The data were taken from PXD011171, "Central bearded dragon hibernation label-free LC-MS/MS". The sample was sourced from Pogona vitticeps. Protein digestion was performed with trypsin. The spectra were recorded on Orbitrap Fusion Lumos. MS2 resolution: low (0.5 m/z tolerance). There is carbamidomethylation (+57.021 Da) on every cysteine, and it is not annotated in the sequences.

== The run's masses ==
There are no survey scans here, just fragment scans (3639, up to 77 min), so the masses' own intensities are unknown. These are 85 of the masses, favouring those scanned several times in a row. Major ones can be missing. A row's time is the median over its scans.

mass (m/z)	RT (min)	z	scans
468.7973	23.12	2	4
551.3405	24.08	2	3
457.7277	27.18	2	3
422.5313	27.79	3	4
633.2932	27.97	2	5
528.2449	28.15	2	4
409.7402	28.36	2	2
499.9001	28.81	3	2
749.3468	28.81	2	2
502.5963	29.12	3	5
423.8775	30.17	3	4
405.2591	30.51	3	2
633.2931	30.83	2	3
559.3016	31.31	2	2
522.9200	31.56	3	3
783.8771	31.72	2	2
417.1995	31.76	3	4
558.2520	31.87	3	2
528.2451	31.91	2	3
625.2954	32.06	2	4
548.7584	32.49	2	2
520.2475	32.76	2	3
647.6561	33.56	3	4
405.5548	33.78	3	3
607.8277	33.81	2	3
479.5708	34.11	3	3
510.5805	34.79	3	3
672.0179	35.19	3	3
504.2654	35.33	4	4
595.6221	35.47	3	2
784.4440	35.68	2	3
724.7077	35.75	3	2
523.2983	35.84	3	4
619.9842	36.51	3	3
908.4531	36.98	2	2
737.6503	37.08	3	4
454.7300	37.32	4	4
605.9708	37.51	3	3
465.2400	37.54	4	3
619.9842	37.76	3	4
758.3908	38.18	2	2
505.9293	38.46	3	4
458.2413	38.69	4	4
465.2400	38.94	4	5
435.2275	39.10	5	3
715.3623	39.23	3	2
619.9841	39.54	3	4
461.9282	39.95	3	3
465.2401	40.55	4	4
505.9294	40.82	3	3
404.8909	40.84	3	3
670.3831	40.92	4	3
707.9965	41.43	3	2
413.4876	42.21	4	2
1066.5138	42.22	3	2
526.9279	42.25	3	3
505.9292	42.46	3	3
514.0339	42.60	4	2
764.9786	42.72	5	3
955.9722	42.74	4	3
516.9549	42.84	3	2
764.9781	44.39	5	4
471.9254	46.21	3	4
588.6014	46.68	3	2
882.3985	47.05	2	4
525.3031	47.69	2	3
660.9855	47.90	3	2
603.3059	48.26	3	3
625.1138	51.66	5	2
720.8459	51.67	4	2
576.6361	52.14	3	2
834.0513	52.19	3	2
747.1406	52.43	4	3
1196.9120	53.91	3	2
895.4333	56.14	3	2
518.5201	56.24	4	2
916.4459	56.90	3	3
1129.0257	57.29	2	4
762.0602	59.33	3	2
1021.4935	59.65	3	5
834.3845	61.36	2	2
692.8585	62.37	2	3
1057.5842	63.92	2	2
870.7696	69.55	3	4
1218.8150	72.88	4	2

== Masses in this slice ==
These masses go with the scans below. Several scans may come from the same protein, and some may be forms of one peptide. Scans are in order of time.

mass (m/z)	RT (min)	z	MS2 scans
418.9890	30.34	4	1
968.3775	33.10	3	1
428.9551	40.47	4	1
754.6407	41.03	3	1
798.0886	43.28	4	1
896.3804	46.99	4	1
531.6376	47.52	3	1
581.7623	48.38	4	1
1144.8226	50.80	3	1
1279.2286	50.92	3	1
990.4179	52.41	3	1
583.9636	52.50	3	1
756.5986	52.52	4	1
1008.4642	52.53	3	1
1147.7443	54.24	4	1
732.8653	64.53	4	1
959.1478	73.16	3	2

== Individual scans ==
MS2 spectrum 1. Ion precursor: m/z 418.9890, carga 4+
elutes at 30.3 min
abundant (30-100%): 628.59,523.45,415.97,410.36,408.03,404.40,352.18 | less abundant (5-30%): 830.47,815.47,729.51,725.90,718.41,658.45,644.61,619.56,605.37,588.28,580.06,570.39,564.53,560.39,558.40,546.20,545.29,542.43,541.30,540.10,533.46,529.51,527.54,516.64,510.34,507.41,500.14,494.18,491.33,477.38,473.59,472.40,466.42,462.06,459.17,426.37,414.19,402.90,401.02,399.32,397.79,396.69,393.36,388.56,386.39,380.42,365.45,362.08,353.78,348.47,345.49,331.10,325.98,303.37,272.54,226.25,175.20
Top candidate: SSDKPLSKTALKNQR - confident
Protein: Eukaryotic translation initiation factor 2A (EIF2A, A0A6J0SRK6)
Identified fragments: y4 (545.29), y5 (658.45), y6 (729.51), y7 (830.47), y7^2+ (415.97), y9^2+ (523.45), y10^2+ (580.06), y11^2+ (628.59), y1 or b2 (175.20)

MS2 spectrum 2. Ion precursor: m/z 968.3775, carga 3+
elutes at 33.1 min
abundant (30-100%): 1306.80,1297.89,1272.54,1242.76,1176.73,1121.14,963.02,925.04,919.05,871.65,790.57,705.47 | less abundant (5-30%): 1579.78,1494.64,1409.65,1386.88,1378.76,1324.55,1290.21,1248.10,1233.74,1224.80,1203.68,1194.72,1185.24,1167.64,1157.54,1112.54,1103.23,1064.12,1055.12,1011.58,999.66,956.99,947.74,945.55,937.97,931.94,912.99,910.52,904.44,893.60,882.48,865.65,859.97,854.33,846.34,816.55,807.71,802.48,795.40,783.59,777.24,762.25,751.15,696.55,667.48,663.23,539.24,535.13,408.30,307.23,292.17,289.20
Top candidate: MCKDQNECEEGIHDCDSKQMTCK - confident
Protein: Fibrillin-1 isoform X1 (FBN1, A0ABM5EYF8)
Identified fragments: y2 (307.23), y3 (408.30), y4 (539.24), y5 (667.48), y6 (795.40), y7 (882.48), y9 (1157.54), y10 (1272.54), y11 (1409.65), y11^2+ (705.47), y12^2+ (762.25), y13 (1579.78), y13^2+ (790.57), y16^2+ (999.66), y17^2+ (1064.12), y18^2+ (1121.14), y19^2+ (1185.24), y20^2+ (1242.76), y21^2+ (1306.80), y21^3+ (871.65), y22^2+ (1386.88), y22^3+ (925.04), b2 (292.17), b4 (535.13), b5 (663.23), b6 (777.24), b10 (1324.55), b12 (1494.64), b13^2+ (816.55), b16^2+ (1011.58), y2-H2O (289.20), y11-H2O^2+ (696.55), y15-H2O^2+ (910.52), y20-H2O^2+ (1233.74), b21-H2O^2+ (1290.21), b17^2+ or y17-H2O^2+ (1055.12)

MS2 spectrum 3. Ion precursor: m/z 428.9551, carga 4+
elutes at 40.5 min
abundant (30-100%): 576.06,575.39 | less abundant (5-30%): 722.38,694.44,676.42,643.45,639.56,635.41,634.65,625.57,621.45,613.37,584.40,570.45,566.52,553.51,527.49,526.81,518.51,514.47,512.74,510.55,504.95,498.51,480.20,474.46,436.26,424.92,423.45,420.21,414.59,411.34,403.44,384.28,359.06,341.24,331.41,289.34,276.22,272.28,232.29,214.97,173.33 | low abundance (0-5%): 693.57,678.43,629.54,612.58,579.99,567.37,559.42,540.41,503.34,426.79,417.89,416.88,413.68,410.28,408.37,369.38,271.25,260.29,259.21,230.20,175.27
Top candidate: CDCKPGYRFTPVGR - confident
Protein: Fibrillin-1 isoform X1 (FBN1, A0ABM5EYF8)
Identified fragments: y1 (175.27), y2 (232.29), y4^2+ (214.97), y6 (676.42), y7^2+ (416.88), y8^2+ (498.51), y9^2+ (526.81), y10^2+ (575.39), y10^3+ (384.28), y11^2+ (639.56), y12^3+ (480.20), b2 (276.22), b3 (436.26), y3 or b5^2+ (331.41), b10^2+ or b5-H2O (643.45), precursor-H2O^4+ (424.92)

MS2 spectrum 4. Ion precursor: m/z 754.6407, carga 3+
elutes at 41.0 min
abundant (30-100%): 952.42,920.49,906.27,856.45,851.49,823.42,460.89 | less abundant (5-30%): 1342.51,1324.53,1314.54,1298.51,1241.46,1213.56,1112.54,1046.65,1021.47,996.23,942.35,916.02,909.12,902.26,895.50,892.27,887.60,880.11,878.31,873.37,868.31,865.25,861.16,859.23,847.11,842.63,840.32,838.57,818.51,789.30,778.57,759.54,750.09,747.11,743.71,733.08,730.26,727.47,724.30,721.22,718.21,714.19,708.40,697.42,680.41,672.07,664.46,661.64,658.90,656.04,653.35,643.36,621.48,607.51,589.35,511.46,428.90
Top candidate: YCRDIDECETPGICM[Oxidation]NGR - probable
Protein: Fibrillin-1 isoform X1 (FBN1, A0ABM5EYF8)
Identified fragments: y5 (653.35), y8 (920.49), y8^2+ (460.89), y9 (1021.47), y9^2+ (511.46), y11^2+ (656.04), b5 (708.40), b7 (952.42), b8 (1112.54), b9 (1241.46), b9^2+ (621.48), b10 (1342.51), b10^2+ (672.07), b10-H2O (1324.53), a5 (680.41), a9 (1213.56), y7 or b6 (823.42)

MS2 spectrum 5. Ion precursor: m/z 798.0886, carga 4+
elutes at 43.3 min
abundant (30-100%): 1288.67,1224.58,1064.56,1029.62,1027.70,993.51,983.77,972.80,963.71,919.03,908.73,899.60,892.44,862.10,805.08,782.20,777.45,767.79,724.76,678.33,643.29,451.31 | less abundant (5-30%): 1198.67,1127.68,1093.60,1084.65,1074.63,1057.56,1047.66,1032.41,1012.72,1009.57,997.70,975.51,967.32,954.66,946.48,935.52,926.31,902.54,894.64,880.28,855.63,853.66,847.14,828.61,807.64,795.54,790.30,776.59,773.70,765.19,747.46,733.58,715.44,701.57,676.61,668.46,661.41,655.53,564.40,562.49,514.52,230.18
Top candidate: CPPGFTQHHSACIDNNECATDVNLCGSK - confident
Protein: Fibrillin-1 isoform X1 (FBN1, A0ABM5EYF8)
Identified fragments: y4 (451.31), y5 (564.40), y6 (678.33), y7 (777.45), y8 (892.44), y9 (993.51), y10 (1064.56), y11 (1224.58), b13^2+ (747.46), b14^2+ (805.08), b15^2+ (862.10), b16^2+ (919.03), b17^2+ (983.77), b25^3+ (967.32), y9-H2O (975.51), a2 (230.18)

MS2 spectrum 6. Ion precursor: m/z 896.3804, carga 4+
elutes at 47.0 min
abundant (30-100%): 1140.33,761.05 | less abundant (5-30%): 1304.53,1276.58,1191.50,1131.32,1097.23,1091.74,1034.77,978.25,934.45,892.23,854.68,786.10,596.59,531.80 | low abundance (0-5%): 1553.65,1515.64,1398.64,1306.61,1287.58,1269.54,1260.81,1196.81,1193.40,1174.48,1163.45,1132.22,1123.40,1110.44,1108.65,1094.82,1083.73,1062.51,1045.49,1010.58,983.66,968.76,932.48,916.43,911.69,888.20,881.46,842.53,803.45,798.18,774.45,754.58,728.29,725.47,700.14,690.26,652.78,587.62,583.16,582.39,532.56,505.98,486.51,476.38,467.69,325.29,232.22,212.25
Top candidate: CVDRNECQEIPNICSHGDCIDREGGYICR - confident
Protein: Fibrillin-1 isoform X1 (FBN1, A0ABM5EYF8)
Identified fragments: y6 (725.47), y8 (1010.58), y11 (1398.64), y11^2+ (700.14), y13^2+ (786.10), y14^2+ (854.68), y16^2+ (978.25), y17^2+ (1034.77), y18^2+ (1091.74), y19^2+ (1140.33), y20^2+ (1196.81), b6 (774.45), b7 (934.45), b8 (1062.51), b8^2+ (531.80), b9 (1191.50), b9^2+ (596.59), b10 (1304.53)

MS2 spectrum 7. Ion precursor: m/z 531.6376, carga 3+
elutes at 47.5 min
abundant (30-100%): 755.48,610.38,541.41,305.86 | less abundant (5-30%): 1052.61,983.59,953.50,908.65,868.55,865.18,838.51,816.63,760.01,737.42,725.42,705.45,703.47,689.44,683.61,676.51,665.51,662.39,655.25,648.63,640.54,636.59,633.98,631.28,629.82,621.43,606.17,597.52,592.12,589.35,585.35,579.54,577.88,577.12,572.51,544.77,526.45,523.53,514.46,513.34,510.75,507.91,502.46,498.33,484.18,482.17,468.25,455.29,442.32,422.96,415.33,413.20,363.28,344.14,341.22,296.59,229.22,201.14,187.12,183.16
Top candidate: KLVTVVDLDPATHGK - confident
Protein: Complement C3 (C3, A0ABM5FQH8)
Identified fragments: y3 (341.22), y5 (513.34), y6 (610.38), y6^2+ (305.86), y7 (725.42), y7^2+ (363.28), y8 (838.51), y9 (953.50), y10 (1052.61), y13^2+ (676.51), b5 (541.41), b6 (640.54), b7 (755.48), b8 (868.55), b9 (983.59), y2-NH3 (187.12), y9-H2O^2+ (468.25), b7-H2O (737.42), b4 or y4 (442.32)

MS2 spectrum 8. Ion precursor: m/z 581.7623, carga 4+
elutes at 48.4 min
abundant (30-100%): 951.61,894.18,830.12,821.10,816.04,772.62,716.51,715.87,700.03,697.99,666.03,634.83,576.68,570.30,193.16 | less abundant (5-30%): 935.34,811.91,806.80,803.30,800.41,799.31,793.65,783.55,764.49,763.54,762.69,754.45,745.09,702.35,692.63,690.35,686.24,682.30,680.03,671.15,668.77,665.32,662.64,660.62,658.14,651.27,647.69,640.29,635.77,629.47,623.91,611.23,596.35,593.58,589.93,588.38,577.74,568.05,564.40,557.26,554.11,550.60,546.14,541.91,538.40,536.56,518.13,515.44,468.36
Top candidate: GYTTDGADIDECKVIHDVCR - confident
Protein: Fibrillin-1 isoform X1 (FBN1, A0ABM5EYF8)
Identified fragments: y5 (686.24), y6 (799.31), y10^2+ (658.14), y11^2+ (715.87), y12^2+ (772.62), y13^2+ (830.12), y16^2+ (951.61), y16^3+ (634.83), b7 (666.03), b9 or y15^2+ (894.18), y6 isotope (800.41)

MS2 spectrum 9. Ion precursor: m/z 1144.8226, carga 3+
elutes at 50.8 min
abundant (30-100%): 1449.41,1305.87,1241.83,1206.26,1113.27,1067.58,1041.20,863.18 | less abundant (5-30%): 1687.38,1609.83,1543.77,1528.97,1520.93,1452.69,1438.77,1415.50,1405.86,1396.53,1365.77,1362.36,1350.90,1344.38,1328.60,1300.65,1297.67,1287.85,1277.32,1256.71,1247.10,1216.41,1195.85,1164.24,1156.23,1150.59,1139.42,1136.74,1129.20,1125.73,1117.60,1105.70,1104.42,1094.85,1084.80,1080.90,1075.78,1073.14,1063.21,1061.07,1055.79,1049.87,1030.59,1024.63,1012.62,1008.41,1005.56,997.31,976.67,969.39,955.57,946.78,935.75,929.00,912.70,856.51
Top candidate: SQCCSSLGAAWGSPCVPCERDPICSKGYSR - confident
Protein: Fibrillin-1 isoform X1 (FBN1, A0ABM5EYF8)
Identified fragments: y9 (1067.58), y14^2+ (863.18), y15^2+ (912.70), y17^2+ (1041.20), y18^2+ (1084.80), y19^2+ (1113.27), y20^2+ (1206.26), y21^2+ (1241.83), y22^2+ (1277.32), y23^2+ (1305.87), y24^2+ (1362.36), y25^2+ (1405.86), y26^2+ (1449.41)

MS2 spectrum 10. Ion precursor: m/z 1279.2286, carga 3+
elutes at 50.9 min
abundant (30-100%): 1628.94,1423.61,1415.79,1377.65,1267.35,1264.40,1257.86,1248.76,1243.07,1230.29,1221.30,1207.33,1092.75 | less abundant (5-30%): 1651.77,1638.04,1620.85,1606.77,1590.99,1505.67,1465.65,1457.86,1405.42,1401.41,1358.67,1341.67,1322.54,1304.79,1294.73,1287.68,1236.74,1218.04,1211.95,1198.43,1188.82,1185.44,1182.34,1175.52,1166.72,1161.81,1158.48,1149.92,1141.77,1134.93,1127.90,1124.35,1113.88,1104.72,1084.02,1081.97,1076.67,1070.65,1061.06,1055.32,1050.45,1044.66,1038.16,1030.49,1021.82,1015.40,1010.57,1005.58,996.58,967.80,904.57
Top candidate: CICKPGFQLASDGRYCRDIDECETPGICMNGR - probable
Protein: Fibrillin-1 isoform X1 (FBN1, A0ABM5EYF8)
Identified fragments: y8 (904.57), y9 (1005.58), y11 (1294.73), y12 (1423.61), y14 (1651.77), y20^2+ (1230.29), y21^2+ (1287.68), y28^2+ (1638.04), b12 (1377.65), b20^2+ (1207.33), b24-H2O^2+ (1457.86), b31^3+ or y20-H2O^2+ (1221.30)

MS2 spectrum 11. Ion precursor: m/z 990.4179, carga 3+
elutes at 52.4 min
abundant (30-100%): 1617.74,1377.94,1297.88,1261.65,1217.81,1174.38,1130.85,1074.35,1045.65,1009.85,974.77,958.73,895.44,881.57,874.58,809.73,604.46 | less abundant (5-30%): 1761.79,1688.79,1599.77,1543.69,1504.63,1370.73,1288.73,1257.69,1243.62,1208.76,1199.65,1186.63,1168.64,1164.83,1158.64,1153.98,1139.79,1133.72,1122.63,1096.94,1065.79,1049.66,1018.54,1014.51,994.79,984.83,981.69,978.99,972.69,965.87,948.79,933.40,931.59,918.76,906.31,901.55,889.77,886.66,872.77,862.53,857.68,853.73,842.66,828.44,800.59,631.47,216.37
Relative to scan 9, the neutral mass is about 463.21 Da lighter. Shifted by that mass, divided by the ion's charge: scan 9's y9 to 604.46 (y5 here), y14^2+ to 631.47 (y10^2+ here), y17^2+ to 809.73 (y13^2+ here), y19^2+ to 881.57 (y15^2+ here), y20^2+ to 974.77 (y16^2+ here).
Top candidate: SQCCSSLGAAWGSPCVPCERDPICSK - confident
Protein: Fibrillin-1 isoform X1 (FBN1, A0ABM5EYF8)
Identified fragments: y5 (604.46), y10 (1261.65), y10^2+ (631.47), y13 (1617.74), y13^2+ (809.73), y15 (1761.79), y15^2+ (881.57), y16^2+ (974.77), y17^2+ (1009.85), y18^2+ (1045.65), y19^2+ (1074.35), y20^2+ (1130.85), y21^2+ (1174.38), y22^2+ (1217.81), y23^2+ (1297.88), y24^2+ (1377.94), y10-H2O (1243.62), y13-H2O (1599.77), y13-H2O^2+ (800.59), b9-H2O (933.40), b2 or y2-H2O (216.37), y22-H2O^2+ or b11 (1208.76), b23^2+ or y23-H2O^2+ (1288.73), precursor-H2O^3+ (984.83)

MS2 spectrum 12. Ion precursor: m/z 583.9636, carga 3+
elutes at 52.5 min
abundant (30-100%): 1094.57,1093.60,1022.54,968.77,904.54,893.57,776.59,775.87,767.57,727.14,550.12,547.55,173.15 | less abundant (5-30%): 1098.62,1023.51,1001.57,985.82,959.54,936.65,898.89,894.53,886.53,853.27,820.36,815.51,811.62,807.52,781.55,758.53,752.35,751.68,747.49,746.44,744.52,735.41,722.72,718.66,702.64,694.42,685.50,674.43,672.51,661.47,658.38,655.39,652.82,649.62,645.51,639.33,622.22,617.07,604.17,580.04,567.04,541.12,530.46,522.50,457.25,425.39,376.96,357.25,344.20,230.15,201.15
Top candidate: SINDNIAEFTDVQKR - confident
Protein: Cytoskeleton-associated protein 4 (CKAP4, A0A6J0UGP7)
Identified fragments: y4 (530.46), y5 (645.51), y6 (746.44), y7 (893.57), y8 (1022.54), y9 (1093.60), y9^2+ (547.55), y10^2+ (604.17), y12^2+ (718.66), y13^2+ (775.87), b2 (201.15), b6-H2O (639.33), a2 (173.15), y7 isotope (894.53), y8 isotope (1023.51)

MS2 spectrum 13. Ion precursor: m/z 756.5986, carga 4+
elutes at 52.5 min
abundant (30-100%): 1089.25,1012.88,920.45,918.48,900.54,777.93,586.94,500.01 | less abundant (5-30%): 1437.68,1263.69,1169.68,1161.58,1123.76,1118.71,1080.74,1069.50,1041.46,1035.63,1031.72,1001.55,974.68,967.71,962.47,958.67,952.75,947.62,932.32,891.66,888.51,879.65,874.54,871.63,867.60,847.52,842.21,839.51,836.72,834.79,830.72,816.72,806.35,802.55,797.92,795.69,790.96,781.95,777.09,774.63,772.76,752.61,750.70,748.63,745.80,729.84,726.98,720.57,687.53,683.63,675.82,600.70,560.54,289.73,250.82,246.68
Top candidate: CIDIRLETCYLKHDDEDCTSPIGGR - probable
Protein: Fibrillin-1 isoform X1 (FBN1, A0ABM5EYF8)
Identified fragments: y7 (687.53), y8 (847.52), y9 (962.47), y13^2+ (729.84), y16^2+ (932.32), b7 (900.54), b8 (1001.55), b9 (1161.58), b11 (1437.68), b16^2+ (1031.72), b17^2+ (1089.25), b12-H2O^2+ (774.63)

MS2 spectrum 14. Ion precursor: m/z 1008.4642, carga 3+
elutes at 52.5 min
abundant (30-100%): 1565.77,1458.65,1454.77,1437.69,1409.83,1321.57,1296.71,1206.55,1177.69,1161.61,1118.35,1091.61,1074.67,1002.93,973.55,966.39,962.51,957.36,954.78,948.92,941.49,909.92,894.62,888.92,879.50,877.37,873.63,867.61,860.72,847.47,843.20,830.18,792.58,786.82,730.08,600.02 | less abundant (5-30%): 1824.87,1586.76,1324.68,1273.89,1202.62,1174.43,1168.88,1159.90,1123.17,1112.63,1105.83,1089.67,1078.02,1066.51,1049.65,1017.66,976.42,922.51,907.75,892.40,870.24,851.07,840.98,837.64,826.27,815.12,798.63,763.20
Same neutral mass as scan 13, in a different charge state and at about the same time. Recurring here: scan 13's b9, b11, y8, y9 and y13^2+.
Top candidate: CIDIRLETCYLKHDDEDCTSPIGGR - probable
Protein: Fibrillin-1 isoform X1 (FBN1, A0ABM5EYF8)
Identified fragments: y8 (847.47), y9 (962.51), y10 (1091.61), y11 (1206.55), y12 (1321.57), y13 (1458.65), y13^2+ (730.08), y14 (1586.76), y22^3+ (879.50), b9 (1161.61), b10 (1324.68), b11 (1437.69), b12 (1565.77), b14^2+ (909.92), b18^2+ (1168.88)

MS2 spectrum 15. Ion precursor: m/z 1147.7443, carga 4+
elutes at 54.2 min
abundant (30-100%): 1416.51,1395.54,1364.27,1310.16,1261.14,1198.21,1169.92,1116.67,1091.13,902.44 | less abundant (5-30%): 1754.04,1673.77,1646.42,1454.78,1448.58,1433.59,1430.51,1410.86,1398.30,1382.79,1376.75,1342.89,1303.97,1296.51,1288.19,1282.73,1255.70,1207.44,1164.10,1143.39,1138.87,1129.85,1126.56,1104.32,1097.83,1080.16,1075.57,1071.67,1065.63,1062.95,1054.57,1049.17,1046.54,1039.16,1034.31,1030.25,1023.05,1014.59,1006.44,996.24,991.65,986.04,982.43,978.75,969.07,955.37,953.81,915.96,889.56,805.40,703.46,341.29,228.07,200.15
Top candidate: NLIGTYM[Oxidation]CICGPGFQPRPDGEGCVDENECQSKPGLCENGR - probable
Protein: Fibrillin-1 isoform X1 (FBN1, A0ABM5EYF8)
Identified fragments: y7 (805.40), y8 (902.44), y12^2+ (703.46), y15^2+ (889.56), y21^2+ (1198.21), y22^2+ (1255.70), y25^2+ (1430.51), y30^2+ (1673.77), y31^2+ (1754.04), y32^3+ (1207.44), y35^3+ (1364.27), y37^3+ (1416.51), b2 (228.07), b3 (341.29), b17^2+ (991.65), a2 (200.15), a9 (1054.57), y20^2+ or y31^3+ (1169.92), precursor-H2O^4+ (1143.39)

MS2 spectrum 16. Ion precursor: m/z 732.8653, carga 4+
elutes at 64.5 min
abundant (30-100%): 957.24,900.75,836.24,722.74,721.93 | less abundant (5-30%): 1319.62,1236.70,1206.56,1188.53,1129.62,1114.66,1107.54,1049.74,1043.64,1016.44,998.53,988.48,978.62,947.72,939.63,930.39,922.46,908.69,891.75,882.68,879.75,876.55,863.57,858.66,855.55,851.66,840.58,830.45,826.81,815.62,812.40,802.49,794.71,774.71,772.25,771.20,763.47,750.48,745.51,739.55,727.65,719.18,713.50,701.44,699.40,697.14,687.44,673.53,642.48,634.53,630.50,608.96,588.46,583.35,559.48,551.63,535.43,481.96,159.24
Top candidate: ICALDGAEWLEEVPEDTAVERLKER - probable
Protein: Ubiquitin-associated domain-containing protein 1 (UBAC1, A0ABM5F5L7)
Identified fragments: y5 (701.44), y6 (830.45), y10^2+ (608.96), y12^2+ (721.93), y12^3+ (481.96), y13^2+ (771.20), y14^2+ (836.24), y15^2+ (900.75), y16^2+ (957.24), b9 (1016.44), b10 (1129.62), b9-H2O (998.53), a9 (988.48), y9^2+ or y14-H2O^3+ (551.63), b19^2+ or y17^2+ (1049.74), imm(W) (159.24)

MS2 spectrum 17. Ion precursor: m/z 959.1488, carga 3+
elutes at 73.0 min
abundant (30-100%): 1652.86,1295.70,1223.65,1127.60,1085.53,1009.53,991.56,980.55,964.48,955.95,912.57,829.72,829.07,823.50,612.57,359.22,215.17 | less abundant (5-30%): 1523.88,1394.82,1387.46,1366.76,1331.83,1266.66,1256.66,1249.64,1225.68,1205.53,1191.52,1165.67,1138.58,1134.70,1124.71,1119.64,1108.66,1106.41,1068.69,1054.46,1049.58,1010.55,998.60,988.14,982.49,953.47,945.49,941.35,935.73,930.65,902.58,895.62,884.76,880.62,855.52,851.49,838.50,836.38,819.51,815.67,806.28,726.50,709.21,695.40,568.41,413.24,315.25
Top candidate: MVQWKPWEPLVEEPPADQWKWPV - probable
Protein: NADH dehydrogenase [ubiquinone] 1 alpha subcomplex subunit 5 (NDUFA5, A0A6J0UHS9)
Identified fragments: y2 (215.17), y10 (1223.65), y10^2+ (612.57), b3 (359.22), b8 (1085.53), b10 (1295.70), b11 (1394.82), b12 (1523.88), b13 (1652.86), y9-H2O (1108.66), y14-H2O^2+ (838.50), precursor-H2O^3+ (953.47)

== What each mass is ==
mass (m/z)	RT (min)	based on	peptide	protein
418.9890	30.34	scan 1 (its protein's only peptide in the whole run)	SSDKPLSKTALKNQR	EIF2A (rests on one peptide)
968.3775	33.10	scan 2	MCKDQNECEEGIHDCDSKQMTCK	FBN1
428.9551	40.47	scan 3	CDCKPGYRFTPVGR	FBN1
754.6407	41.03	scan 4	YCRDIDECETPGICM[Oxidation]NGR	FBN1
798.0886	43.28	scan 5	CPPGFTQHHSACIDNNECATDVNLCGSK	FBN1
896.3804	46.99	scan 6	CVDRNECQEIPNICSHGDCIDREGGYICR	FBN1
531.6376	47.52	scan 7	KLVTVVDLDPATHGK	Complement C3 (A0ABM5FQH8)
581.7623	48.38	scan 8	GYTTDGADIDECKVIHDVCR	FBN1
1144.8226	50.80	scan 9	SQCCSSLGAAWGSPCVPCERDPICSKGYSR	FBN1
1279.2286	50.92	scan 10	CICKPGFQLASDGRYCRDIDECETPGICMNGR	FBN1
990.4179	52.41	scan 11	SQCCSSLGAAWGSPCVPCERDPICSK	FBN1
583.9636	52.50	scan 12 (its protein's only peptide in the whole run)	SINDNIAEFTDVQKR	CKAP4 (rests on one peptide)
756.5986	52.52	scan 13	CIDIRLETCYLKHDDEDCTSPIGGR	FBN1
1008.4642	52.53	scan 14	CIDIRLETCYLKHDDEDCTSPIGGR	FBN1
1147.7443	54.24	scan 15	NLIGTYM[Oxidation]CICGPGFQPRPDGEGCVDENECQSKPGLCENGR	FBN1
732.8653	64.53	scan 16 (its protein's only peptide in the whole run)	ICALDGAEWLEEVPEDTAVERLKER	UBAC1 (rests on one peptide)
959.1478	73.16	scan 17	MVQWKPWEPLVEEPPADQWKWPV	NDUFA5

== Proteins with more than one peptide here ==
- Scans 2, 3, 4, 5, 6, 8, 9, 10, 11, 13, 14 and 15: 11 peptides of Fibrillin-1 isoform X1 (FBN1, A0ABM5EYF8). These scans cover residues 645-676, 922-951, 999-1023, 1882-1924, 2293-2355, 2444-2463 and 2560-2587 of its 2921 residues.